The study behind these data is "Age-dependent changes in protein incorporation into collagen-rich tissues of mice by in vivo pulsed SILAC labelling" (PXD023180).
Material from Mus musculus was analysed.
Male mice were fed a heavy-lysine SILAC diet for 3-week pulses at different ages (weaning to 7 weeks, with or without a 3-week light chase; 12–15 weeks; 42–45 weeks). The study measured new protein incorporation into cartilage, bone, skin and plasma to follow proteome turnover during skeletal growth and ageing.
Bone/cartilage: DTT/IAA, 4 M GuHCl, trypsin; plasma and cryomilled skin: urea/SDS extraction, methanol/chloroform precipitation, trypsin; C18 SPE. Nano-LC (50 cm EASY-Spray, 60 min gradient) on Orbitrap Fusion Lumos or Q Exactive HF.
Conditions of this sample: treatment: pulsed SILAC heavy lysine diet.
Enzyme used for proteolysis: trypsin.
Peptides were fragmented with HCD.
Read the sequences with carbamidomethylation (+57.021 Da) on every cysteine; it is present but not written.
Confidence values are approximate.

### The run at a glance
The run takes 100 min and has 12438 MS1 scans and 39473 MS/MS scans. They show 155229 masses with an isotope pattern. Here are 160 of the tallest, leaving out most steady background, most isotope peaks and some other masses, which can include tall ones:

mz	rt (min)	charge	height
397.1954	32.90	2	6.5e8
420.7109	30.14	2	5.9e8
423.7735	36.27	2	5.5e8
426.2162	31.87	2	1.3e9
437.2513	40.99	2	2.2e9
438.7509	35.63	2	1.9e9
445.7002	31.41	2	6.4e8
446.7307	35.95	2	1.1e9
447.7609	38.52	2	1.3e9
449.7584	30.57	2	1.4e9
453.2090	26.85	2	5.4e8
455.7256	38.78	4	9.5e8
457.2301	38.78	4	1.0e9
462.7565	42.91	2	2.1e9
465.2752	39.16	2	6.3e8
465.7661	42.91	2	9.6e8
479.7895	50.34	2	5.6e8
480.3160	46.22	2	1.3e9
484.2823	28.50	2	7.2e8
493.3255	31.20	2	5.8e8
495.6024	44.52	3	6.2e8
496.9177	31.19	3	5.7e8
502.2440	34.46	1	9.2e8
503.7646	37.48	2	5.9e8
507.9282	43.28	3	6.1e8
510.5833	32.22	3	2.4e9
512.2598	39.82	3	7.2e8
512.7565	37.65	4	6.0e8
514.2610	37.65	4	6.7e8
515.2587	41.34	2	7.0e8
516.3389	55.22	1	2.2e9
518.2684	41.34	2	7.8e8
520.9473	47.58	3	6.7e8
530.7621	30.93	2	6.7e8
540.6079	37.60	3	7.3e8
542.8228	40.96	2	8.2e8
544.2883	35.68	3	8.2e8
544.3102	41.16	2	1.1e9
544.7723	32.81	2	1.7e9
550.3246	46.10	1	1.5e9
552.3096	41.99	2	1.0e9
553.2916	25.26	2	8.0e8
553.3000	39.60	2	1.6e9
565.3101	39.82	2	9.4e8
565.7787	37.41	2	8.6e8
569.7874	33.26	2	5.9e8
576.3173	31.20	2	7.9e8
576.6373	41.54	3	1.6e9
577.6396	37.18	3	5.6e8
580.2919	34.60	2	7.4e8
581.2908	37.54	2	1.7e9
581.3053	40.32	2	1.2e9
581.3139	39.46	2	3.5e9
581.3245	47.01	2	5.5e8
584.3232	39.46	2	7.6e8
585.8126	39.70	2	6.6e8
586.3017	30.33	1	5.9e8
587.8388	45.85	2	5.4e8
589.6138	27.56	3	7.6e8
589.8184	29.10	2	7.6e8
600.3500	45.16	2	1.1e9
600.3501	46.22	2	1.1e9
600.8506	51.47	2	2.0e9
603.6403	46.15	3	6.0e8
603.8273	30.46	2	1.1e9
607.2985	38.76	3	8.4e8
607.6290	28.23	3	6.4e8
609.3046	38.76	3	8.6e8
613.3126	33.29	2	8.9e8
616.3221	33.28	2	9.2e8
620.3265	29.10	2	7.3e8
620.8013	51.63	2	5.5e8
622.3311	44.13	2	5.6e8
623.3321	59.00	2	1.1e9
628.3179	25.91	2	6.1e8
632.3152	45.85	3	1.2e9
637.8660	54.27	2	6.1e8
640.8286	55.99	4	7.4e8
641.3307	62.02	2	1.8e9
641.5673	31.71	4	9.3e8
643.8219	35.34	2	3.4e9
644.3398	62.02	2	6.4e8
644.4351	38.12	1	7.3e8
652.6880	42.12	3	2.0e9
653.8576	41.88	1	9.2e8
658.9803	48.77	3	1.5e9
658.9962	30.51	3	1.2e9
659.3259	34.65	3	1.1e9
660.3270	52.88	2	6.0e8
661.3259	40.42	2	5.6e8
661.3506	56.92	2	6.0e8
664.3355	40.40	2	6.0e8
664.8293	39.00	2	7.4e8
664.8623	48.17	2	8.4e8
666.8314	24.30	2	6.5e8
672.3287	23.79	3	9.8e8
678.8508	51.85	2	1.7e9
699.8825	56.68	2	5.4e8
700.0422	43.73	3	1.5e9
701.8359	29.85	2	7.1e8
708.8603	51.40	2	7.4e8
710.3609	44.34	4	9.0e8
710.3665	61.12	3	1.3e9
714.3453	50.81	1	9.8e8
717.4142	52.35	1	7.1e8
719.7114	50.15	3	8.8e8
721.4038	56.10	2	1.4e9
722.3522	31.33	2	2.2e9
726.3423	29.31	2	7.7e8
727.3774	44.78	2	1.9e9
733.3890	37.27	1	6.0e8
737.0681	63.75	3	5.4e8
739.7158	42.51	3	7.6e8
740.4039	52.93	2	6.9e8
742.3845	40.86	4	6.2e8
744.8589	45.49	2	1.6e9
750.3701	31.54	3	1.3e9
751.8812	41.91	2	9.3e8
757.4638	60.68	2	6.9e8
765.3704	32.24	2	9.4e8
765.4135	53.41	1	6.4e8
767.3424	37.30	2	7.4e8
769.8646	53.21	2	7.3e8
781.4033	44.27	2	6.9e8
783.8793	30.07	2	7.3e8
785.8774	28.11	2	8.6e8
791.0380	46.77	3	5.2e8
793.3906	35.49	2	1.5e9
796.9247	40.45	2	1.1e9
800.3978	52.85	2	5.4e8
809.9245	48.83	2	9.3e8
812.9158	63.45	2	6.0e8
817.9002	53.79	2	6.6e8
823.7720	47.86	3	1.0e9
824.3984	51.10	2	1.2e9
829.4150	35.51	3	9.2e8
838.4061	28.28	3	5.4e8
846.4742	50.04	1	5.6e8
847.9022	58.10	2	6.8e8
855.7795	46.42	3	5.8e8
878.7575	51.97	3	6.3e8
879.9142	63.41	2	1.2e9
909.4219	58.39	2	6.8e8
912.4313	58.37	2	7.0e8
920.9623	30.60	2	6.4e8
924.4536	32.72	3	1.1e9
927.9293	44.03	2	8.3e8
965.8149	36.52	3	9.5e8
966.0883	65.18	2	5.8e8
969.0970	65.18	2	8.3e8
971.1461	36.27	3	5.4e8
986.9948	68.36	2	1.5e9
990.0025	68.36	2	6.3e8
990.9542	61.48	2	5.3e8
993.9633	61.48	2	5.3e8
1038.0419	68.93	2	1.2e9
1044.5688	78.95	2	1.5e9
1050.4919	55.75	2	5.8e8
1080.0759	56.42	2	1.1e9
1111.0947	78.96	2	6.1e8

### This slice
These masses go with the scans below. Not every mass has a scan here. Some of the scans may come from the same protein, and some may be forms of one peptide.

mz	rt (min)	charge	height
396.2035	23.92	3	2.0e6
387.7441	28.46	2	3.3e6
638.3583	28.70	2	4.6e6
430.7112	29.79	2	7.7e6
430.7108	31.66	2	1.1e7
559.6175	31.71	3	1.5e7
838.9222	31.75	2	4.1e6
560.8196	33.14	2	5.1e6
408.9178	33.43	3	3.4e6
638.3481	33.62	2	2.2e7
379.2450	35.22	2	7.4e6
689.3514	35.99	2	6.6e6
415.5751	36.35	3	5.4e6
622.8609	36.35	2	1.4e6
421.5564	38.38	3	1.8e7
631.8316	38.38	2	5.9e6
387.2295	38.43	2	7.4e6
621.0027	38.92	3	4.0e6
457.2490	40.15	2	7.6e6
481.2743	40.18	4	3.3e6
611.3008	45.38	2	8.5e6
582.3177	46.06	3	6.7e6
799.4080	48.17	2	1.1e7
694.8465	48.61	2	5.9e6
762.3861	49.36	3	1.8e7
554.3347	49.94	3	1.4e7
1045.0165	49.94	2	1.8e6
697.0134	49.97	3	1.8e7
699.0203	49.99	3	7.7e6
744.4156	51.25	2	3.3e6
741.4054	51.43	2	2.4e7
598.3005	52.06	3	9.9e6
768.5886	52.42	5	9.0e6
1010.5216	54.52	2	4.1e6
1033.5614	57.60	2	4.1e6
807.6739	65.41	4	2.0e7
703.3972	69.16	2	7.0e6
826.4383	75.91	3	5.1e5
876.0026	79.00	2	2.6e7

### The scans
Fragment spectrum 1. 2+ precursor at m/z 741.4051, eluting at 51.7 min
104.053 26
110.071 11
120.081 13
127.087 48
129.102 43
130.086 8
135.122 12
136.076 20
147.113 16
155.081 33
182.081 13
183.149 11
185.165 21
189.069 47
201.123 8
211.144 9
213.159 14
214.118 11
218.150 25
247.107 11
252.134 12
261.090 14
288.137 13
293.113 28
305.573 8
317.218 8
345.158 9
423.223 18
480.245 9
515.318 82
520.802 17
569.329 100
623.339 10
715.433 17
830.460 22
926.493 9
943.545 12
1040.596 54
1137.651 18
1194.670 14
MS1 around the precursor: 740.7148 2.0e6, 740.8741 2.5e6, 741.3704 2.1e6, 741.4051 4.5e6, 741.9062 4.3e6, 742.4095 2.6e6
Best candidate: MGVGPPLDSIPTVAK (99%)
Protein: Titin (Ttn, A2ASS6)
Fragment assignments: imm M = 104.053, internal-GP-28 = 127.087, y_1-18 = 129.102, y_1-17 = 130.086, y_1 = 147.113, internal-GP = 155.081, internal-PL-28 = 183.149, b_2 = 189.069, y_2-17 = 201.123, internal-PL = 211.144, internal-GVG = 214.118, y_2 = 218.150, internal-GPP = 252.134, b_3 = 288.137, y_3 = 317.218, b_4 = 345.158, internal-PPLD = 423.223, y_5 = 515.318, y_10^2 = 520.802, y_11^2 = 569.329, internal-PPLDSI = 623.339, y_7 = 715.433, y_8 = 830.460, y_9 = 943.545, y_10 = 1040.596, y_11 = 1137.651, y_12 = 1194.670

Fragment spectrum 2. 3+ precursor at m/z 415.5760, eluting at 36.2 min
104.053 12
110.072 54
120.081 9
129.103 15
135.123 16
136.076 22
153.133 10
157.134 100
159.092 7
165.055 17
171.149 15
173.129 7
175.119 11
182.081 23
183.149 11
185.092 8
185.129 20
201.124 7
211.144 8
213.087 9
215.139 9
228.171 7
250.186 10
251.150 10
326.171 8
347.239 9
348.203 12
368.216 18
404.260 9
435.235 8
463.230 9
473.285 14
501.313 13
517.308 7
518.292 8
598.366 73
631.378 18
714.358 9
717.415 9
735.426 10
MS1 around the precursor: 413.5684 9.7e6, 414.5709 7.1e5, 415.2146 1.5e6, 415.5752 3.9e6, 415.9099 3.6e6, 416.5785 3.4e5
Best candidate: ALDPLHPPGPPK[Label:13C(6)] (99%)
Protein: Titin (Ttn, A2ASS6)
Fragment assignments: imm H = 110.072, y_1-18 = 135.123, y_1 = 153.133, a_2 = 157.134, internal-PL-28 = 183.149, internal-DP-28 = 185.092, b_2 = 185.129, internal-PL = 211.144, internal-DP = 213.087, y_2 = 250.186, internal-LH = 251.150, internal-LDP = 326.171, y_3 = 347.239, internal-PLH = 348.203, y_7^2 = 368.216, y_4 = 404.260, internal-DPLH = 463.230, y_9^2 = 473.285, y_5 = 501.313, y_6 = 598.366, y_7 = 735.426

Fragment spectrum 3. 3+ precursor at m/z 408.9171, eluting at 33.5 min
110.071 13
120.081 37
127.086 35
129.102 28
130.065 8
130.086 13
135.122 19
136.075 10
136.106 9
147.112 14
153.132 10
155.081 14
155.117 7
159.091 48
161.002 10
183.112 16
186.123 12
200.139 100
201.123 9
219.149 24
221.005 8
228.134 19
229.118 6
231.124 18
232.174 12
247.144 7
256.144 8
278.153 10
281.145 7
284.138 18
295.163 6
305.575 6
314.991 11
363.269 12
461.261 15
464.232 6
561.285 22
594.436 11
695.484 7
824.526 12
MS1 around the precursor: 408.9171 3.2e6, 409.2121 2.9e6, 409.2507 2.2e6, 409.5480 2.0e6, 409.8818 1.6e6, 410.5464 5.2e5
Best candidate: GPFVETPK[Label:13C(6)]PIK[Label:13C(6)] (99%)
Protein: Titin (Ttn, A2ASS6)
Fragment assignments: imm F = 120.081, a_2 = 127.086, y_1-18 = 135.122, y_1-17 = 136.106, y_1 = 153.132, b_2 = 155.081, b_3-18 = 284.138, y_3 = 363.269, y_5 = 594.436, y_6 = 695.484, y_7 = 824.526

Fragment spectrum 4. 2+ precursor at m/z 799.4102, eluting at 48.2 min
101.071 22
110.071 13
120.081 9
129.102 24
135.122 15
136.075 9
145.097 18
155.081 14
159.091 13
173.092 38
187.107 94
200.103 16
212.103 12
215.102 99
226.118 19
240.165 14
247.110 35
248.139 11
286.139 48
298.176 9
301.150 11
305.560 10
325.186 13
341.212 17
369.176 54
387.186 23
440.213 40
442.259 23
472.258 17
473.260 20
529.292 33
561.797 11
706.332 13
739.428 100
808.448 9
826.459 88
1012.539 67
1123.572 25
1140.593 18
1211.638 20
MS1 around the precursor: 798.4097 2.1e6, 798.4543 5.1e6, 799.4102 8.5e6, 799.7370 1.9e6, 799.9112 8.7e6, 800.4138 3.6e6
Best candidate: DVATAQWSPLSTTSK[Label:13C(6)] (99%)
Protein: Titin (Ttn, A2ASS6)
Fragment assignments: imm Q = 101.071, y_1-18 = 135.122, internal-AT-28 = 145.097, internal-AT-18 = 155.081, imm W = 159.091, internal-AT = 173.092, a_2 = 187.107, internal-AQ = 200.103, b_2 = 215.102, y_2 = 240.165, b_3 = 286.139, internal-SPL = 298.176, internal-TAQ = 301.150, y_3 = 341.212, b_4-18 = 369.176, b_4 = 387.186, b_5-18 = 440.213, y_4 = 442.259, y_5 = 529.292, y_10-18^2 = 561.797, y_7 = 739.428, y_8-18 = 808.448, y_8 = 826.459, y_9 = 1012.539, y_10-17 = 1123.572, y_10 = 1140.593, y_11 = 1211.638

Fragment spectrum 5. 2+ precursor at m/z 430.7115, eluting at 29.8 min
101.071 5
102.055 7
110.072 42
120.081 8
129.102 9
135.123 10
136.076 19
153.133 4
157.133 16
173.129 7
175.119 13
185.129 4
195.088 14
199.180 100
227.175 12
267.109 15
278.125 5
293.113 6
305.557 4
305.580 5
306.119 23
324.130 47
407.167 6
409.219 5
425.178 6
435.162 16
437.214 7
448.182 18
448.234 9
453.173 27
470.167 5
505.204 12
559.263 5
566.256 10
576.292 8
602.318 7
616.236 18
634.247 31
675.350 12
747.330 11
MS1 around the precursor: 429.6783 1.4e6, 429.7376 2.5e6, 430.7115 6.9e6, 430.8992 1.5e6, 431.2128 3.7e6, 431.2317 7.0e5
Best candidate: LLEGHEY (50%); or LIEGHEY (50%)
Protein: Titin (Ttn, A2ASS6)
Fragment assignments, taking the likeliest candidate: imm E = 102.055, imm H = 110.072, imm Y = 136.076, internal-GH = 195.088, a_2 = 199.180, b_2 = 227.175, internal-HE = 267.109, y_2-18 = 293.113, internal-EGH-18 = 306.119, internal-EGH = 324.130, internal-LEGH = 437.214, y_3 = 448.182, internal-EGHE = 453.173, y_4 = 505.204, y_5-18 = 616.236, y_5 = 634.247, y_6 = 747.330

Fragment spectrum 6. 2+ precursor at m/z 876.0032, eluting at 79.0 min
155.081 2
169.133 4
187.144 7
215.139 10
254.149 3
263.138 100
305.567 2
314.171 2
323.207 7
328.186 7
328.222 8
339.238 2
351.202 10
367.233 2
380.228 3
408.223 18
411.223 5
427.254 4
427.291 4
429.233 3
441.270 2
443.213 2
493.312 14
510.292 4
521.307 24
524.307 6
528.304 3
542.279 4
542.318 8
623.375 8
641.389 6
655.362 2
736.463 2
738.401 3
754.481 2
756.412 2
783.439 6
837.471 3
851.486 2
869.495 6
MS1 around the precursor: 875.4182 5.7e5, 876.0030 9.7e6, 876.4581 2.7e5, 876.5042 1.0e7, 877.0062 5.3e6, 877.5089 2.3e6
Best candidate: TIIVDVLDVPGPVGIPF (99%)
Protein: Titin (Ttn, A2ASS6)
Fragment assignments: internal-PG = 155.081, a_2 = 187.144, b_2 = 215.139, internal-VPG = 254.149, y_2 = 263.138, internal-VDV = 314.171, internal-IVD = 328.186, b_3 = 328.222, internal-VPGP = 351.202, internal-PVGI = 367.233, internal-PGPVG = 408.223, internal-IVDV = 427.254, b_4 = 427.291, internal-IIVD = 441.270, internal-DVLD = 443.213, internal-PGPVGI = 521.307, b_5-18 = 524.307, b_5 = 542.318, b_6-18 = 623.375, b_6 = 641.389, b_7-18 = 736.463, y_8 = 783.439, b_8-18 = 851.486, b_8 = 869.495

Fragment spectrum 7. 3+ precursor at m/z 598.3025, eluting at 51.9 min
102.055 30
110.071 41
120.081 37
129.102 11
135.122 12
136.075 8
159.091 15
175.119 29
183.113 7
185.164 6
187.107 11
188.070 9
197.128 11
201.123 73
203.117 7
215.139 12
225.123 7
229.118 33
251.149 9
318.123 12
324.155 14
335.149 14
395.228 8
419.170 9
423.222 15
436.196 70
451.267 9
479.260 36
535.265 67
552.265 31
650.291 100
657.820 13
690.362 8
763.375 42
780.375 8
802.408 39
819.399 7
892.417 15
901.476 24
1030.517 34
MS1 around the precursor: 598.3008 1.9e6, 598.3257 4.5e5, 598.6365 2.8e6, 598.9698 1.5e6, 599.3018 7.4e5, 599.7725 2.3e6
Best candidate: DILHPPEVELDVTCR (99%)
Protein: Titin (Ttn, A2ASS6)
Fragment assignments: imm E = 102.055, imm H = 110.071, y_1 = 175.119, a_2 = 201.123, b_2 = 229.118, internal-LH = 251.149, y_2-17 = 318.123, internal-PPE = 324.155, y_2 = 335.149, y_3-17 = 419.170, internal-PPEV = 423.222, y_3 = 436.196, a_4 = 451.267, b_4 = 479.260, y_4 = 535.265, internal-PPEVE = 552.265, y_5 = 650.291, y_11^2 = 657.820, y_6 = 763.375, b_7 = 802.408, y_7 = 892.417, b_8 = 901.476, b_9 = 1030.517

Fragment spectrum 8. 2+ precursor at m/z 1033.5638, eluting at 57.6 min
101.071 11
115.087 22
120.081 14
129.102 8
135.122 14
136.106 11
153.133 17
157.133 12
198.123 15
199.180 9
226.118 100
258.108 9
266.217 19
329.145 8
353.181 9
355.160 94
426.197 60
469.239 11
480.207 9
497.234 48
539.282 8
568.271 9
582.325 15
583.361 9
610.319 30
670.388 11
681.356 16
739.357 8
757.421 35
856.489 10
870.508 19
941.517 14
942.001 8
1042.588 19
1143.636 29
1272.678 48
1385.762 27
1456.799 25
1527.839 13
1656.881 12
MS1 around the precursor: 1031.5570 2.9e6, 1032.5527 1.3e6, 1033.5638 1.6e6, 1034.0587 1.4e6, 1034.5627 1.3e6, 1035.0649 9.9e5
Best candidate: ALPQEAAIETTAISSSMVIK[Label:13C(6)] (99%)
Protein: Titin (Ttn, A2ASS6)
Fragment assignments: imm Q = 101.071, y_1-18 = 135.122, y_1-17 = 136.106, y_1 = 153.133, a_2 = 157.133, internal-PQ-28 = 198.123, internal-PQ = 226.118, internal-QE = 258.108, y_2 = 266.217, internal-QEA = 329.145, internal-PQE = 355.160, internal-PQEA = 426.197, internal-PQEAA = 497.234, b_5 = 539.282, a_6 = 582.325, y_5 = 583.361, b_6 = 610.319, y_6 = 670.388, b_7 = 681.356, y_7 = 757.421, y_8 = 870.508, y_10 = 1042.588, y_11 = 1143.636, y_12 = 1272.678, y_13 = 1385.762, y_14 = 1456.799, y_15 = 1527.839, y_16 = 1656.881

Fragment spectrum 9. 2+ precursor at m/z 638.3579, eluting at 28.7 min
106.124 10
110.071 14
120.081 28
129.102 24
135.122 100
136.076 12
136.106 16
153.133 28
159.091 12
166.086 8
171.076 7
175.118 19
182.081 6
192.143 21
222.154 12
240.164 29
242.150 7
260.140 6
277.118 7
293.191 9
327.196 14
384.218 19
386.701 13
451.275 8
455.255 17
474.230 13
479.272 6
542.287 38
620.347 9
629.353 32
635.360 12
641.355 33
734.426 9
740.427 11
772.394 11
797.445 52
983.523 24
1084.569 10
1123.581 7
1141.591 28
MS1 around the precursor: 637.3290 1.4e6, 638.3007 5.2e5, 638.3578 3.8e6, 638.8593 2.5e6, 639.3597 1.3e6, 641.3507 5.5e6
Best candidate: K[Label:13C(6)]GTWGVVSAGSSK[Label:13C(6)] (99%)
Protein: Titin (Ttn, A2ASS6)
Fragment assignments: y_1-18 = 135.122, y_1-17 = 136.106, y_1 = 153.133, imm W = 159.091, b_2-17 = 175.118, b_2 = 192.143, y_2-18 = 222.154, y_2 = 240.164, b_3 = 293.191, y_3 = 327.196, y_4 = 384.218, a_4 = 451.275, y_5 = 455.255, b_4 = 479.272, y_6 = 542.287, prec-18^2 = 629.353, b_6 = 635.360, y_7 = 641.355, b_7 = 734.426, y_8 = 740.427, y_9 = 797.445, y_10 = 983.523, y_11 = 1084.569, b_12 = 1123.581, y_12 = 1141.591

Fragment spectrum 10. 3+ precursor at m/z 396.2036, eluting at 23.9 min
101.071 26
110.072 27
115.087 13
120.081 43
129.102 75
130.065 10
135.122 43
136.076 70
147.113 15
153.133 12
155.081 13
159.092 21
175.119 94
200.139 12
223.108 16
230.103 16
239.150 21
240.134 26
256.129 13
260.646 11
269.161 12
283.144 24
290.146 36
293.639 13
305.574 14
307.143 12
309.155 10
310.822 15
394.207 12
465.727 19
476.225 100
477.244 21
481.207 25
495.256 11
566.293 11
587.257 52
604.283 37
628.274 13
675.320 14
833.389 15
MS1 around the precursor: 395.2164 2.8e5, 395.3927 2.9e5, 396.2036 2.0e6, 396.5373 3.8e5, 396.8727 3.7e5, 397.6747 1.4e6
Best candidate: QKPGTAQWDR (99%)
Protein: Titin (Ttn, A2ASS6)
Fragment assignments: a_1 = 101.071, b_2-18^2 = 120.081, internal-PG = 155.081, imm W = 159.092, y_1 = 175.119, y_3-17^2 = 230.103, b_2-18 = 239.150, b_2-17 = 240.134, internal-PGT = 256.129, y_2 = 290.146, y_4-18^2 = 293.639, b_4-17 = 394.207, y_8^2 = 465.727, y_3 = 476.225, b_5-17 = 495.256, b_6-17 = 566.293, y_4-17 = 587.257, y_4 = 604.283, y_5 = 675.320, y_7 = 833.389

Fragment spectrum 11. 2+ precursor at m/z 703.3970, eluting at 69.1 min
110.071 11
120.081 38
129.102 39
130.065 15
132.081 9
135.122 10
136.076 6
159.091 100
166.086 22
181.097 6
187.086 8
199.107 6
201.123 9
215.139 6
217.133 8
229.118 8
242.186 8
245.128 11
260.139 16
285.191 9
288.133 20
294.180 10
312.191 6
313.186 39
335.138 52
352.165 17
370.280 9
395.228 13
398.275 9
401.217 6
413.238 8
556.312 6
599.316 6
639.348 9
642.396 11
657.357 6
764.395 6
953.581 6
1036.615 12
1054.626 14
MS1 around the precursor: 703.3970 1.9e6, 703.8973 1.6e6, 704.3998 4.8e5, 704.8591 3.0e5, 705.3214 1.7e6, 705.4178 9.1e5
Best candidate: IKGVPFPTLTWF (99%)
Protein: Titin (Ttn, A2ASS6)
Fragment assignments: imm F = 120.081, imm W = 159.091, y_1 = 166.086, internal-PT-18 = 181.097, internal-PT = 199.107, internal-TL = 215.139, internal-PF-28 = 217.133, b_2 = 242.186, internal-PF = 245.128, internal-TW-28 = 260.139, internal-KGV = 285.191, internal-TW = 288.133, internal-PTL-18 = 294.180, internal-PTL = 312.191, b_6-17^2 = 313.186, y_2 = 352.165, a_4 = 370.280, b_4 = 398.275, internal-LTW = 401.217, internal-PTLT = 413.238, internal-PFPTL = 556.312, internal-PTLTW = 599.316, b_6 = 642.396, internal-PFPTLT = 657.357, y_6 = 764.395, b_9 = 953.581, b_10-18 = 1036.615, b_10 = 1054.626

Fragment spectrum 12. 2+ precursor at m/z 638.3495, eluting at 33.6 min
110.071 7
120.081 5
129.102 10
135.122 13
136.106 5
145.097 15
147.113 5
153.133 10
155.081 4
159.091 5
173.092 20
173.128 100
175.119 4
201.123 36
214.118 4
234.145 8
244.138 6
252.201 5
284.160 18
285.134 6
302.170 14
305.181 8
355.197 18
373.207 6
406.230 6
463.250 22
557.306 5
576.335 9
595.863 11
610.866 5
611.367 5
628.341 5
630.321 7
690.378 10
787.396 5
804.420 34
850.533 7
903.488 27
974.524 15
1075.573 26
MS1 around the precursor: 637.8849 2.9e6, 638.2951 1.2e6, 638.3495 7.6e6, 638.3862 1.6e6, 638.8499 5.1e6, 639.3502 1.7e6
Best candidate: SITAVNNLGTASK (99%)
Protein: Titin (Ttn, A2ASS6)
Fragment assignments: y_1-18 = 129.102, internal-TA-28 = 145.097, y_1 = 147.113, internal-TA-18 = 155.081, internal-TA = 173.092, a_2 = 173.128, b_2 = 201.123, internal-VN = 214.118, y_2 = 234.145, b_3-18 = 284.160, b_3 = 302.170, y_3 = 305.181, b_4-18 = 355.197, b_4 = 373.207, y_4 = 406.230, y_5 = 463.250, y_6 = 576.335, y_7 = 690.378, y_8-17 = 787.396, y_8 = 804.420, y_9 = 903.488, y_10 = 974.524, y_11 = 1075.573

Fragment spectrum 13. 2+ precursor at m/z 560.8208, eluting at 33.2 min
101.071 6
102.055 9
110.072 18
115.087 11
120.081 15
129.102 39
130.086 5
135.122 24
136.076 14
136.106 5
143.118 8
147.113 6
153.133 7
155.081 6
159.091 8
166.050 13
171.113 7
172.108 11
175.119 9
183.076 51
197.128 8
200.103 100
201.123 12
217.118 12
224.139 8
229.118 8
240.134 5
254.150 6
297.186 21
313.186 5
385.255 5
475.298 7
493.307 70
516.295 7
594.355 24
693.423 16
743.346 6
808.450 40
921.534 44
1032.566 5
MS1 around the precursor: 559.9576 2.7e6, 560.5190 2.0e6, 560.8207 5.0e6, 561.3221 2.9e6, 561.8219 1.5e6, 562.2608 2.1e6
Best candidate: AQIDVTPVGSK[Label:13C(6)] (99%)
Protein: Titin (Ttn, A2ASS6)
Fragment assignments: imm Q = 101.071, y_1-18 = 135.122, y_1-17 = 136.106, y_1 = 153.133, a_2 = 172.108, b_2-17 = 183.076, internal-PV = 197.128, b_2 = 200.103, internal-VT = 201.123, internal-ID = 229.118, internal-PVG = 254.150, y_3 = 297.186, b_3 = 313.186, y_5-18 = 475.298, y_5 = 493.307, y_10-18^2 = 516.295, y_6 = 594.355, y_7 = 693.423, y_8 = 808.450, y_9 = 921.534, y_10-17 = 1032.566

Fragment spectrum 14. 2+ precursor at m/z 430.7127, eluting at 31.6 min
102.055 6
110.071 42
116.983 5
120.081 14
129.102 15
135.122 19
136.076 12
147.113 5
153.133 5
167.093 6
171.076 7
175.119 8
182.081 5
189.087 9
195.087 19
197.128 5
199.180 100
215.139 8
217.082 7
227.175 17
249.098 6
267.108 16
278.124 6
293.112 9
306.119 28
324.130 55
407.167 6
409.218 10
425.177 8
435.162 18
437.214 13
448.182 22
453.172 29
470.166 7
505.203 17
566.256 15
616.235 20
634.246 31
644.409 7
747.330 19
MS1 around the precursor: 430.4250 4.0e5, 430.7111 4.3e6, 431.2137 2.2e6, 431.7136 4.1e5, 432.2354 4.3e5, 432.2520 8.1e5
Best candidate: LLEGHEY (50%); or LIEGHEY (50%)
Protein: Titin (Ttn, A2ASS6)
Fragment assignments, taking the likeliest candidate: imm E = 102.055, imm H = 110.071, imm Y = 136.076, internal-GH-28 = 167.093, y_1 = 182.081, internal-GH = 195.087, a_2 = 199.180, b_2 = 227.175, internal-HE-18 = 249.098, internal-HE = 267.108, y_2-18 = 293.112, internal-EGH-18 = 306.119, internal-EGH = 324.130, internal-LEGH = 437.214, y_3 = 448.182, internal-EGHE = 453.172, y_4 = 505.203, y_5-18 = 616.235, y_5 = 634.246, y_6 = 747.330

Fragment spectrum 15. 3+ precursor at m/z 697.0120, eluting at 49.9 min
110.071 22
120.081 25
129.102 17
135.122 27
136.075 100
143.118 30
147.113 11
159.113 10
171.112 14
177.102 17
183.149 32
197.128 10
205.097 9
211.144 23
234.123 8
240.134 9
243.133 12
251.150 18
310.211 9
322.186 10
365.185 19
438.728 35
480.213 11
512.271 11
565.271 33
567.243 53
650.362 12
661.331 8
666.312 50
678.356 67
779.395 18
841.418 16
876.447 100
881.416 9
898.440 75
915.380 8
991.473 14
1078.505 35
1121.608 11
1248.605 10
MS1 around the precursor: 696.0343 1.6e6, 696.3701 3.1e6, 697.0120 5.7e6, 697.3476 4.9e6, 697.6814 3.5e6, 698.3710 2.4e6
Best candidate: IHAENLYGISDPLVSDSMK (99%)
Protein: Titin (Ttn, A2ASS6)
Fragment assignments: imm H = 110.071, y_1-18 = 129.102, imm Y = 136.075, internal-GI-28 = 143.118, y_1 = 147.113, internal-GI = 171.112, internal-PL-28 = 183.149, internal-PL = 211.144, b_2 = 251.150, internal-PLV = 310.211, b_3 = 322.186, y_3 = 365.185, y_8^2 = 438.728, y_4 = 480.213, internal-PLVSD = 512.271, b_5 = 565.271, y_5 = 567.243, a_6 = 650.362, b_6-17 = 661.331, y_6 = 666.312, b_6 = 678.356, y_7 = 779.395, b_7 = 841.418, y_8 = 876.447, b_8-17 = 881.416, b_8 = 898.440, y_9 = 991.473, y_10 = 1078.505, y_12 = 1248.605

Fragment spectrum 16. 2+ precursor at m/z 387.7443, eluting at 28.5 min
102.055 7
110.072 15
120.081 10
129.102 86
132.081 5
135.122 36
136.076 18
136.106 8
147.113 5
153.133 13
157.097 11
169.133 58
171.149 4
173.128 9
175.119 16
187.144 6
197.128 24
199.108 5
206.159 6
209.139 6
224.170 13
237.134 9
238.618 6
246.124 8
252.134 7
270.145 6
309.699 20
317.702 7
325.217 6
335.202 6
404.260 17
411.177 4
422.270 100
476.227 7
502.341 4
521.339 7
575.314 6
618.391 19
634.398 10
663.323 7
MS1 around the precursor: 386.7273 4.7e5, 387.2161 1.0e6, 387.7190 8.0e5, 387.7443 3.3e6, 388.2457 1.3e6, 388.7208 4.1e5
Best candidate: GVPVPTAK[Label:13C(6)] (99%)
Protein: Titin (Ttn, A2ASS6)
Fragment assignments: a_2 = 129.102, y_1-18 = 135.122, y_1-17 = 136.106, y_1 = 153.133, b_2 = 157.097, internal-VP-28 = 169.133, internal-VP = 197.128, internal-PT = 199.108, y_2-18 = 206.159, y_2 = 224.170, internal-PTA-18 = 252.134, internal-PTA = 270.145, y_6^2 = 309.699, y_3 = 325.217, y_4-18 = 404.260, y_4 = 422.270, y_5 = 521.339, y_6 = 618.391

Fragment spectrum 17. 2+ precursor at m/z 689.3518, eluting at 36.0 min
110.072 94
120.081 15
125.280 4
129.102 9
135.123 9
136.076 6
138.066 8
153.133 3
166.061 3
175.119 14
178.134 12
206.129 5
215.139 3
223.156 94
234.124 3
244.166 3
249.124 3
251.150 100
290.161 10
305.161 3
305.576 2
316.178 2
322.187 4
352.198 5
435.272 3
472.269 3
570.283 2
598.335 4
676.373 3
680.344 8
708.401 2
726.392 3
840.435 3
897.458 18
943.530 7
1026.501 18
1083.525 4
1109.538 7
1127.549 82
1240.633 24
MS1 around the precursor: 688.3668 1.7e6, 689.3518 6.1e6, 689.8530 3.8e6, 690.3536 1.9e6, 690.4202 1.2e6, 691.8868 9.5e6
Best candidate: HLTEGNQYLFR (99%)
Protein: Titin (Ttn, A2ASS6)
Fragment assignments: imm H = 110.072, imm F = 120.081, imm Y = 136.076, y_1 = 175.119, internal-LT = 215.139, a_2 = 223.156, b_2 = 251.150, y_2-17 = 305.161, y_2 = 322.187, b_3 = 352.198, y_3 = 435.272, y_4 = 598.335, prec-18^2 = 680.344, y_5 = 726.392, y_6 = 840.435, y_7 = 897.458, y_8 = 1026.501, y_9-18 = 1109.538, y_9 = 1127.549, y_10 = 1240.633

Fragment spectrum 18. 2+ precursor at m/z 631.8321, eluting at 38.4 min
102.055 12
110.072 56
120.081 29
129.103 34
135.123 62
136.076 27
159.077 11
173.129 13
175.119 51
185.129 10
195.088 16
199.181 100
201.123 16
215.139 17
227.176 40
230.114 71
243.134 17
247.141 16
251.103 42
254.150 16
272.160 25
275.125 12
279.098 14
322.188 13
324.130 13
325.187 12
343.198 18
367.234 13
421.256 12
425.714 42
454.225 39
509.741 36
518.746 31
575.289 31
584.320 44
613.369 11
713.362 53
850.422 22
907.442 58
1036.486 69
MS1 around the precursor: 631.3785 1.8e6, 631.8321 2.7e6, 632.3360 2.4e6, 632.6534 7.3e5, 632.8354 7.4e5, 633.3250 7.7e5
Best candidate: LLEGHEYVFR (99%)
Protein: Titin (Ttn, A2ASS6)
Fragment assignments: imm E = 102.055, imm H = 110.072, imm F = 120.081, imm Y = 136.076, y_1 = 175.119, internal-GH = 195.088, a_2 = 199.181, internal-LE-28 = 215.139, b_2 = 227.176, internal-LE = 243.134, y_2 = 322.188, internal-EGH = 324.130, y_3 = 421.256, y_6^2 = 425.714, y_7^2 = 454.225, y_8-18^2 = 509.741, y_8^2 = 518.746, y_9^2 = 575.289, y_4 = 584.320, y_5 = 713.362, y_6 = 850.422, y_7 = 907.442, y_8 = 1036.486

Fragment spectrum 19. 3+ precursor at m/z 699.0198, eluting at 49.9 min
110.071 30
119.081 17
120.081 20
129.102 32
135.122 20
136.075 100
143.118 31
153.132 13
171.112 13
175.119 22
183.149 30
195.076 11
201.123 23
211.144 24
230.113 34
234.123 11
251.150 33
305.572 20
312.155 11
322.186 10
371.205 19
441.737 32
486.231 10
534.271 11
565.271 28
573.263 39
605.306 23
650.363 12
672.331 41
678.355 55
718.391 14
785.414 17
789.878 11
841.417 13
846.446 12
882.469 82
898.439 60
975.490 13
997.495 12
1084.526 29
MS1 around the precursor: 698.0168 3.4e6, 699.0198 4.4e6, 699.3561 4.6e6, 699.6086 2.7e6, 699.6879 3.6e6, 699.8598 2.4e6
Relative to scan 15, the neutral mass is about 6.02 Da heavier. Shared peaks include scan 15's b_2, b_3, b_5, b_6, b_7 and b_8. Shifted by that mass: scan 15's y_1 to 153.132, y_3 to 371.205, y_4 to 486.231, y_5 to 573.263, y_6 to 672.331.
Best candidate: IHAENLYGISDPLVSDSMK[Label:13C(6)] (99%)
Protein: Titin (Ttn, A2ASS6)
Fragment assignments: imm H = 110.071, y_1-18 = 135.122, imm Y = 136.075, internal-GI-28 = 143.118, y_1 = 153.132, internal-GI = 171.112, internal-PL-28 = 183.149, internal-IS = 201.123, internal-PL = 211.144, b_2 = 251.150, b_3 = 322.186, y_3 = 371.205, y_8^2 = 441.737, y_4 = 486.231, b_5 = 565.271, y_5 = 573.263, a_6 = 650.363, y_6 = 672.331, b_6 = 678.355, y_7 = 785.414, b_7 = 841.417, y_8 = 882.469, b_8 = 898.439, y_9 = 997.495, y_10 = 1084.526

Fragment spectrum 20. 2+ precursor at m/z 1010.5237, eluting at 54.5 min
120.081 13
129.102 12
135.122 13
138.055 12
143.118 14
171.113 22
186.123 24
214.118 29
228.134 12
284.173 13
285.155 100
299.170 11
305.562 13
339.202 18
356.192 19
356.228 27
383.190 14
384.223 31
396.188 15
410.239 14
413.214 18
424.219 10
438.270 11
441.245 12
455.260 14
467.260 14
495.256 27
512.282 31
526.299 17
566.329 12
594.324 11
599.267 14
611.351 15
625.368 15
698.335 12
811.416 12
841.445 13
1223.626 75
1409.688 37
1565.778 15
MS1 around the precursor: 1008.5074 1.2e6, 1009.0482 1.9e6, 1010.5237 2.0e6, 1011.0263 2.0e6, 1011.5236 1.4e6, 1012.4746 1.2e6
Best candidate: AVNVAGVGEPGEVTDVIEMK[Label:13C(6)] (99%)
Protein: Titin (Ttn, A2ASS6)
Fragment assignments: y_1-18 = 135.122, a_2 = 143.118, b_2 = 171.113, internal-VN-28 = 186.123, internal-VN = 214.118, internal-VAG = 228.134, y_2 = 284.173, b_3 = 285.155, a_4 = 356.228, internal-VGEP = 383.190, b_4 = 384.223, y_3-17 = 396.188, y_3 = 413.214, b_5 = 455.260, b_6-17 = 495.256, b_6 = 512.282, y_4 = 526.299, b_7-17 = 594.324, internal-PGEVTD = 599.267, b_7 = 611.351, y_5 = 625.368, y_7 = 841.445, y_11 = 1223.626, y_13 = 1409.688, y_15 = 1565.778

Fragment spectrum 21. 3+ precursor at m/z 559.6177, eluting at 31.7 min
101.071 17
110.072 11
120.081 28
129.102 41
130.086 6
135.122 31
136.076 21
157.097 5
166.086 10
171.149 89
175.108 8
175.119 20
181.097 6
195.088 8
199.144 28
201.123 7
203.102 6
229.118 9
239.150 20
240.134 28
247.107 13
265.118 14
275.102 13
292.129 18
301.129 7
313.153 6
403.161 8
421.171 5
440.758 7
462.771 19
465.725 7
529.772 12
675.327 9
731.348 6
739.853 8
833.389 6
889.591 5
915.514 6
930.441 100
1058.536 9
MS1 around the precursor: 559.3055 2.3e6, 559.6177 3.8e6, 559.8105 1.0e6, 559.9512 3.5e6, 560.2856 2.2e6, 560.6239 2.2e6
Relative to scan 10, the neutral mass is about 490.24 Da heavier. Recurring here: that scan's y_1, y_5, y_7 and y_8^2.
Best candidate: VVEYQKPGTAQWDR (90%)
Protein: Titin (Ttn, A2ASS6)
Fragment assignments: imm Q = 101.071, imm Y = 136.076, a_2 = 171.149, y_1 = 175.119, b_2 = 199.144, internal-VE-28 = 201.123, internal-VE = 229.118, internal-YQ = 292.129, internal-EYQ-18 = 403.161, internal-EYQ = 421.171, y_8^2 = 465.725, y_9^2 = 529.772, y_5 = 675.327, y_12-17^2 = 731.348, y_12^2 = 739.853, y_7 = 833.389, y_8 = 930.441, y_9 = 1058.536

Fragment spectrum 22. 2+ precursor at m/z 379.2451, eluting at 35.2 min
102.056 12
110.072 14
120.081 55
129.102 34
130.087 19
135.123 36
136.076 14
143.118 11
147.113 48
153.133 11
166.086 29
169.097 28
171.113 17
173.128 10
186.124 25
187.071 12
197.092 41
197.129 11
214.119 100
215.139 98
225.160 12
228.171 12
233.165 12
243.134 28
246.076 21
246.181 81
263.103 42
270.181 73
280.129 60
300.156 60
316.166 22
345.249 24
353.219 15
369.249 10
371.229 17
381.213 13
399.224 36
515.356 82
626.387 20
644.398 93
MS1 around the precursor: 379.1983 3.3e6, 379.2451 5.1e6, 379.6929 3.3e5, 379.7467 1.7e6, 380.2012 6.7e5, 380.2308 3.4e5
Best candidate: IEGLVVK (99%)
Protein: Titin (Ttn, A2ASS6)
Fragment assignments: imm E = 102.056, y_1-18 = 129.102, y_1-17 = 130.087, internal-GL-28 = 143.118, y_1 = 147.113, internal-GL = 171.113, internal-EG = 187.071, a_2 = 215.139, y_2-18 = 228.171, b_2 = 243.134, y_2 = 246.181, internal-GLV = 270.181, b_3 = 300.156, y_3 = 345.249, internal-GLVV = 369.249, internal-EGLV = 399.224, y_5 = 515.356, y_6-18 = 626.387, y_6 = 644.398

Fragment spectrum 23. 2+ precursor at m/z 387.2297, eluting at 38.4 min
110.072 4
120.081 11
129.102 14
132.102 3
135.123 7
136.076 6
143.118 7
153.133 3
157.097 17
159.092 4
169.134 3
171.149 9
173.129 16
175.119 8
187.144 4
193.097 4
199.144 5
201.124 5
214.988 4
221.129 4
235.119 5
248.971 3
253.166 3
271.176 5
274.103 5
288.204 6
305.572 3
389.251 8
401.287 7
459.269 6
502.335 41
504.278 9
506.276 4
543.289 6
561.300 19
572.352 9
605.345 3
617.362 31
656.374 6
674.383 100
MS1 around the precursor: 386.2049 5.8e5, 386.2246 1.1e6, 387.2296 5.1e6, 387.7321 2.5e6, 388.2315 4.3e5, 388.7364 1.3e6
Best candidate: VGDTLRL (99%)
Protein: Titin (Ttn, A2ASS6)
Fragment assignments: a_2 = 129.102, y_1 = 132.102, b_2 = 157.097, y_2-17 = 271.176, internal-GDT = 274.103, y_2 = 288.204, y_3 = 401.287, y_4 = 502.335, y_5 = 617.362, y_6-18 = 656.374, y_6 = 674.383

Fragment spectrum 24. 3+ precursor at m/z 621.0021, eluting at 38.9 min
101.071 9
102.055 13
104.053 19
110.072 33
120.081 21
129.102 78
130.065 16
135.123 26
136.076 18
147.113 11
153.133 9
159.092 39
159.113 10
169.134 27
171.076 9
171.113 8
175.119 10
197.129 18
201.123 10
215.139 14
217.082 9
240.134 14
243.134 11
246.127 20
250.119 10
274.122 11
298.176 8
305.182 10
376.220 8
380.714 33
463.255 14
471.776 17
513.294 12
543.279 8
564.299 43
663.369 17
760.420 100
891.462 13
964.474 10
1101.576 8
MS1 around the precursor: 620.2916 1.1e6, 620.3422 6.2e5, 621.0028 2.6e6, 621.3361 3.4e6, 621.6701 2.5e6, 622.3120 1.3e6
Best candidate: KELGKDIWMPVTSASAK (99%)
Protein: Titin (Ttn, A2ASS6)
Fragment assignments: imm E = 102.055, imm M = 104.053, y_1-18 = 129.102, y_1 = 147.113, imm W = 159.092, internal-PV-28 = 169.134, internal-LG = 171.113, internal-PV = 197.129, y_2-17 = 201.123, internal-EL-28 = 215.139, b_2-18 = 240.134, internal-EL = 243.134, internal-PVT = 298.176, y_3 = 305.182, y_4 = 376.220, y_8^2 = 380.714, y_5 = 463.255, internal-PVTSAS = 543.279, y_6 = 564.299, y_7 = 663.369, y_8 = 760.420, y_9 = 891.462, b_9 = 1101.576

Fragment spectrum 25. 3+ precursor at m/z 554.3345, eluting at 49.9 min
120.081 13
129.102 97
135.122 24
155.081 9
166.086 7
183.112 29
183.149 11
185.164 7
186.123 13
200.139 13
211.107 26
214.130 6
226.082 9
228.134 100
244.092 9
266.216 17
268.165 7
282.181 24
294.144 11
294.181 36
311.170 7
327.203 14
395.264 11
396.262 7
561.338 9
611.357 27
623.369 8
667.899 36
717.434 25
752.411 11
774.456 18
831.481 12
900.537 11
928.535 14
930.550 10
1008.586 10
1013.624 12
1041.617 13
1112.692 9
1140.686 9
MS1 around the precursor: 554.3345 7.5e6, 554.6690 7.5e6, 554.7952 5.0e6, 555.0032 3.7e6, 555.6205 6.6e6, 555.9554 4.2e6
Best candidate: LNVLGRPGPPVGPIKF (99%)
Protein: Titin (Ttn, A2ASS6)
Fragment assignments: imm F = 120.081, internal-PG = 155.081, y_1 = 166.086, a_2 = 200.139, b_2-17 = 211.107, internal-GR = 214.130, b_2 = 228.134, internal-GPI = 268.165, y_2 = 294.181, b_3 = 327.203, internal-GPIK = 396.262, y_5 = 561.338, y_12^2 = 611.357, y_13^2 = 667.899, y_14^2 = 717.434, y_15^2 = 774.456, y_10 = 1008.586

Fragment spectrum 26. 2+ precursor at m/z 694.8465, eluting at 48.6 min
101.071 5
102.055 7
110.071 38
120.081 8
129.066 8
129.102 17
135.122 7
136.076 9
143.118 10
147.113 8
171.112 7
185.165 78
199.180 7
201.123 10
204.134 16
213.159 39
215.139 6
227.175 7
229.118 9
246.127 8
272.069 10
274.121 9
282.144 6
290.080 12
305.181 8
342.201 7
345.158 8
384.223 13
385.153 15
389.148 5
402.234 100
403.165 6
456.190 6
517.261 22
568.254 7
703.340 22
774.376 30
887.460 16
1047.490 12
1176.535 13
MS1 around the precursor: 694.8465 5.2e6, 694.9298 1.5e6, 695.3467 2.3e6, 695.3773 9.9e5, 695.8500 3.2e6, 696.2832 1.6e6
Best candidate: IVECLAWDPTGK (99%)
Protein: Titin (Ttn, A2ASS6)
Fragment assignments: imm E = 102.055, y_1-18 = 129.102, y_1 = 147.113, a_2 = 185.165, internal-VE-28 = 201.123, y_2 = 204.134, b_2 = 213.159, internal-VE = 229.118, internal-CL-28 = 246.127, internal-EC-18 = 272.069, internal-CL = 274.121, internal-EC = 290.080, y_3 = 305.181, b_3 = 342.201, internal-CLA = 345.158, y_4-18 = 384.223, internal-ECL-18 = 385.153, internal-VEC = 389.148, y_4 = 402.234, internal-ECL = 403.165, y_5 = 517.261, y_6 = 703.340, y_7 = 774.376, y_8 = 887.460, y_9 = 1047.490, y_10 = 1176.535

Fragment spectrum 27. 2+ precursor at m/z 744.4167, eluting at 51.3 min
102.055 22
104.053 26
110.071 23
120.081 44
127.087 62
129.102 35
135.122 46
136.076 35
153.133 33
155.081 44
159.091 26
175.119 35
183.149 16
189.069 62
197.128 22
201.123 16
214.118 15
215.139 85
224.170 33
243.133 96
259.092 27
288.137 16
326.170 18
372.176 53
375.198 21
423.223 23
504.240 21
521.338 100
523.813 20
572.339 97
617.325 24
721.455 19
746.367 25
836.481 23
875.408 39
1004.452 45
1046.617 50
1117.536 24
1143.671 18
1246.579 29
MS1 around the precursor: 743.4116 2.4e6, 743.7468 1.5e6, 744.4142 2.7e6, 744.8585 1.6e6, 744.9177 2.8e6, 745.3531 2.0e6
Compared with scan 1, this peptide measures about 6.02 Da heavier. Recurring here: scan 1's b_2 and b_3. Moved by the same mass: that scan's y_1 to 153.133, y_2 to 224.170, y_5 to 521.338, y_7 to 721.455, y_8 to 836.481.
Best candidate: MGVGPPLDSIPTVAK[Label:13C(6)] (99%)
Protein: Titin (Ttn, A2ASS6)
Fragment assignments: imm M = 104.053, y_1-18 = 135.122, y_1 = 153.133, b_2 = 189.069, internal-GVG = 214.118, y_2 = 224.170, b_3 = 288.137, internal-PLD = 326.170, internal-PPLD = 423.223, y_5 = 521.338, y_10^2 = 523.813, y_11^2 = 572.339, y_7 = 721.455, y_8 = 836.481, y_10 = 1046.617, y_11 = 1143.671

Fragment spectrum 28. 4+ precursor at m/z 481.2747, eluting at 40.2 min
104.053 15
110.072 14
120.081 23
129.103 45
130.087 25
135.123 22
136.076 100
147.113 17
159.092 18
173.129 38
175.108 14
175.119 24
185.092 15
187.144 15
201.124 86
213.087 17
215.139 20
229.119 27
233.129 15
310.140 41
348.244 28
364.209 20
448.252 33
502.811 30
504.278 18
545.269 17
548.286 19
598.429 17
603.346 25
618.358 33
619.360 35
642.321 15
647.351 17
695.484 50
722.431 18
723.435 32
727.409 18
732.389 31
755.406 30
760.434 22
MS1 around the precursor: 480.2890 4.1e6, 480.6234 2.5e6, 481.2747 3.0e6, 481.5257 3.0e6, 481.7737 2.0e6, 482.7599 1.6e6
Best candidate: TTARDPIYPPDPPIKLK (90%)
Protein: Titin (Ttn, A2ASS6)
Fragment assignments: y_1-18 = 129.103, y_1-17 = 130.087, imm Y = 136.076, y_1 = 147.113, a_2 = 175.108, b_2-18 = 185.092, internal-PPD = 310.140, y_6^2 = 348.244, y_9^2 = 502.811, b_5 = 545.269, y_5 = 598.429, b_6 = 642.321, y_6 = 695.484, a_7 = 727.409, b_7 = 755.406

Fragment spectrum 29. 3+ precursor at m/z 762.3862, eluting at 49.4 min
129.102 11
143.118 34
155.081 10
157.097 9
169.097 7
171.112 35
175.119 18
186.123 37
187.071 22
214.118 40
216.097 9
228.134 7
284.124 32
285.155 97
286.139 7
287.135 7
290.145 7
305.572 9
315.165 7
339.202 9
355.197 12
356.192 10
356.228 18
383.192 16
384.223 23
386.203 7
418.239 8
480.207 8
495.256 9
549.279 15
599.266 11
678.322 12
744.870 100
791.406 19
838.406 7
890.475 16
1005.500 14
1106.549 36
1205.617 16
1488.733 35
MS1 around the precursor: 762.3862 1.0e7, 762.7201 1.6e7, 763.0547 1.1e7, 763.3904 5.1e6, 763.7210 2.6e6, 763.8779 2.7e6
Compared with scan 20, the neutral mass is about 265.10 Da heavier. The peaks in common include that scan's b_2, b_3 and b_4. Moved by the same mass: that scan's y_2 to 549.279 (y_4 here), y_3 to 678.322 (y_5 here), y_4 to 791.406 (y_6 here), y_5 to 890.475 (y_7 here), y_7 to 1106.549 (y_9 here).
Best candidate: AVNVAGVGEPGEVTDVIEMKDR (99%)
Protein: Titin (Ttn, A2ASS6)
Fragment assignments: internal-GV-28 = 129.102, a_2 = 143.118, internal-PG = 155.081, internal-GV = 157.097, b_2 = 171.112, y_1 = 175.119, internal-VN-28 = 186.123, internal-GE = 187.071, internal-VN = 214.118, internal-VAG = 228.134, internal-GEP = 284.124, b_3 = 285.155, internal-VGE = 286.139, y_2 = 290.145, a_4 = 356.228, internal-VGEP = 383.192, b_4 = 384.223, y_3 = 418.239, b_6-17 = 495.256, y_4 = 549.279, internal-PGEVTD = 599.266, y_5 = 678.322, y_13^2 = 744.870, y_6 = 791.406, y_7 = 890.475, y_8 = 1005.500, y_9 = 1106.549, y_10 = 1205.617, y_13 = 1488.733

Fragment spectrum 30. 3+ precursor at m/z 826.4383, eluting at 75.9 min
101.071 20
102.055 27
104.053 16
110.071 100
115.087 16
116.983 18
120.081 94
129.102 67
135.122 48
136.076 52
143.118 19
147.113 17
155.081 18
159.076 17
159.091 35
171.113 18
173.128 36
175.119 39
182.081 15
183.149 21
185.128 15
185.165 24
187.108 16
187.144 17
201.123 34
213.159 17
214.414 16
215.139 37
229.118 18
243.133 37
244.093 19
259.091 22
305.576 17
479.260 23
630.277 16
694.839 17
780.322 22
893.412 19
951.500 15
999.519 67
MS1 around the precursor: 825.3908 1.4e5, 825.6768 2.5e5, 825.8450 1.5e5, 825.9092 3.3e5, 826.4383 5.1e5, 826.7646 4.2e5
Best candidate: DILHPPEVELDVTCRDVITVR at M+1 (60%)
Protein: Titin (Ttn, A2ASS6), if the peptide is right
Fragment assignments: imm E = 102.055, imm H = 110.071, y_1 = 175.119, a_2 = 201.123, b_2 = 229.118, b_4 = 479.260, y_17^2 = 999.519

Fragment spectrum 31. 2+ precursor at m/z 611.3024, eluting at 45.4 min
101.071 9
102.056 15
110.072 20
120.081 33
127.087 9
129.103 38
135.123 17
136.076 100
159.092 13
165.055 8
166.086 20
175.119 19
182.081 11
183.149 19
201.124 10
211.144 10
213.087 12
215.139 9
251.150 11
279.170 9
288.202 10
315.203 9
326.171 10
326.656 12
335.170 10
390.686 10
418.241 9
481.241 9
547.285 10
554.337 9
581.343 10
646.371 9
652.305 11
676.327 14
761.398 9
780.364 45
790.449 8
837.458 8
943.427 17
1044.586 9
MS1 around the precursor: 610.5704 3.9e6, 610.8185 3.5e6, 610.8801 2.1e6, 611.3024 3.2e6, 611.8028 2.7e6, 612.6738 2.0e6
Compared with scan 17, this peptide measures about 156.10 Da lighter. The peaks in common include scan 17's b_2. Shifted by that mass: scan 17's y_2 to 166.086 (y_1 here), y_3 to 279.170 (y_2 here).
Best candidate: HLTEGNQYLF (99%)
Protein: Titin (Ttn, A2ASS6)
Fragment assignments: imm Q = 101.071, imm E = 102.056, imm H = 110.072, imm F = 120.081, imm Y = 136.076, y_1 = 166.086, internal-LT = 215.139, b_2 = 251.150, y_2 = 279.170, b_6^2 = 326.656, b_7^2 = 390.686, b_4 = 481.241, b_6 = 652.305, b_7 = 780.364, b_8 = 943.427

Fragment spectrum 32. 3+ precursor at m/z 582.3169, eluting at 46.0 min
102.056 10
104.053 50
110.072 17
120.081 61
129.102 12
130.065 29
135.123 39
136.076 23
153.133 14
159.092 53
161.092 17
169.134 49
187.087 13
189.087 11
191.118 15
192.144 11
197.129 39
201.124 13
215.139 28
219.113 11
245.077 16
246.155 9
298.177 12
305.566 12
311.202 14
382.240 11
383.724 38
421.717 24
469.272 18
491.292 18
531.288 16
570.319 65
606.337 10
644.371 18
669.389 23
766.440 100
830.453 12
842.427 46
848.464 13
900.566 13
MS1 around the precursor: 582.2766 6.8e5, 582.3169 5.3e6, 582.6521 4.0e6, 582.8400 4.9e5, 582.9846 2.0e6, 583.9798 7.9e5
Best candidate: ELGK[Label:13C(6)]DIWMPVTSASAK[Label:13C(6)] (99%)
Protein: Titin (Ttn, A2ASS6)
Fragment assignments: a_1 = 102.056, imm M = 104.053, y_1-18 = 135.123, y_1 = 153.133, imm W = 159.092, internal-TS-28 = 161.092, internal-PV-28 = 169.134, internal-TS = 189.087, internal-GK[Label:13C(6)] = 192.144, internal-PV = 197.129, internal-VT = 201.124, a_2 = 215.139, internal-PVT = 298.177, y_3 = 311.202, y_4 = 382.240, y_8^2 = 383.724, y_5 = 469.272, b_5-18 = 531.288, y_6 = 570.319, b_6-18 = 644.371, y_7 = 669.389, y_8 = 766.440, b_7-18 = 830.453, b_7 = 848.464

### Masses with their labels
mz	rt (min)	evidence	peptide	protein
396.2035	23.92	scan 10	QKPGTAQWDR	Ttn
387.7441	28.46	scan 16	GVPVPTAK[Label:13C(6)]	Ttn
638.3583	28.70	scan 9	K[Label:13C(6)]GTWGVVSAGSSK[Label:13C(6)]	Ttn
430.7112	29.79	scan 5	LLEGHEY (I or L uncertain)	Ttn
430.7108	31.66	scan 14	LLEGHEY (I or L uncertain)	Ttn
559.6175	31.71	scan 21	VVEYQKPGTAQWDR	Ttn
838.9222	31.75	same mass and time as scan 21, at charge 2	VVEYQKPGTAQWDR	Ttn
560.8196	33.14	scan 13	AQIDVTPVGSK[Label:13C(6)]	Ttn
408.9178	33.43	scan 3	GPFVETPK[Label:13C(6)]PIK[Label:13C(6)]	Ttn
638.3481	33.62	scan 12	SITAVNNLGTASK	Ttn
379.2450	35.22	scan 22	IEGLVVK	Ttn
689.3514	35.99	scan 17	HLTEGNQYLFR	Ttn
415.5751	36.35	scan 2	ALDPLHPPGPPK[Label:13C(6)]	Ttn
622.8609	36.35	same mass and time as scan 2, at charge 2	ALDPLHPPGPPK[Label:13C(6)]	Ttn
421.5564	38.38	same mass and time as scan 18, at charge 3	LLEGHEYVFR	Ttn
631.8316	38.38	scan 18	LLEGHEYVFR	Ttn
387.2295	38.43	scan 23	VGDTLRL	Ttn
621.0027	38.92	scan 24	KELGKDIWMPVTSASAK	Ttn
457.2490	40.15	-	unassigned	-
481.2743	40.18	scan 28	TTARDPIYPPDPPIKLK	Ttn
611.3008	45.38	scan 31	HLTEGNQYLF	Ttn
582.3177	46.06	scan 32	ELGK[Label:13C(6)]DIWMPVTSASAK[Label:13C(6)]	Ttn
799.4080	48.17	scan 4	DVATAQWSPLSTTSK[Label:13C(6)]	Ttn
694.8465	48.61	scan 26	IVECLAWDPTGK	Ttn
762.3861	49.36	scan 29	AVNVAGVGEPGEVTDVIEMKDR	Ttn
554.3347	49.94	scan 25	LNVLGRPGPPVGPIKF	Ttn
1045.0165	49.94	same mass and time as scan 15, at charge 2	IHAENLYGISDPLVSDSMK	Ttn
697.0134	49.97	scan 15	IHAENLYGISDPLVSDSMK	Ttn
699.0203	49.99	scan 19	IHAENLYGISDPLVSDSMK[Label:13C(6)]	Ttn
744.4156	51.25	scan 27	MGVGPPLDSIPTVAK[Label:13C(6)]	Ttn
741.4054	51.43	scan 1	MGVGPPLDSIPTVAK	Ttn
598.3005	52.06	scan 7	DILHPPEVELDVTCR	Ttn
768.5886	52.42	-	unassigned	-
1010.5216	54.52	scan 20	AVNVAGVGEPGEVTDVIEMK[Label:13C(6)]	Ttn
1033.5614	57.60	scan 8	ALPQEAAIETTAISSSMVIK[Label:13C(6)]	Ttn
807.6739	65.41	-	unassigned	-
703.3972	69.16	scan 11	IKGVPFPTLTWF	Ttn
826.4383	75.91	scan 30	DILHPPEVELDVTCRDVITVR at M+1 (uncertain)	Ttn, if the peptide is right
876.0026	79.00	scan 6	TIIVDVLDVPGPVGIPF	Ttn

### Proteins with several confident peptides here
- Scans 1, 2, 3, 4, 5, 6, 7, 8, 9, 10, 11, 12, 13, 14, 15, 16, 17, 18, 19, 20, 21, 22, 23, 24, 25, 26, 27, 28, 29, 31 and 32: 28 peptides of Titin (Ttn, A2ASS6). These scans cover residues 17792-17808, 17836-17847, 17929-17940, 17984-17996, 18000-18015, 18070-18079, 18286-18307, 18353-18372, 18396-18412, 18741-18757, 18775-18793, 19021-19027, 19052-19062, 19139-19153, 19161-19171, 19181-19203, 19306-19312, 19325-19332, 19437-19449, 19473-19487, 19628-19641 and 19690-19704 of its 35213 residues. Scan 30 may belong here too.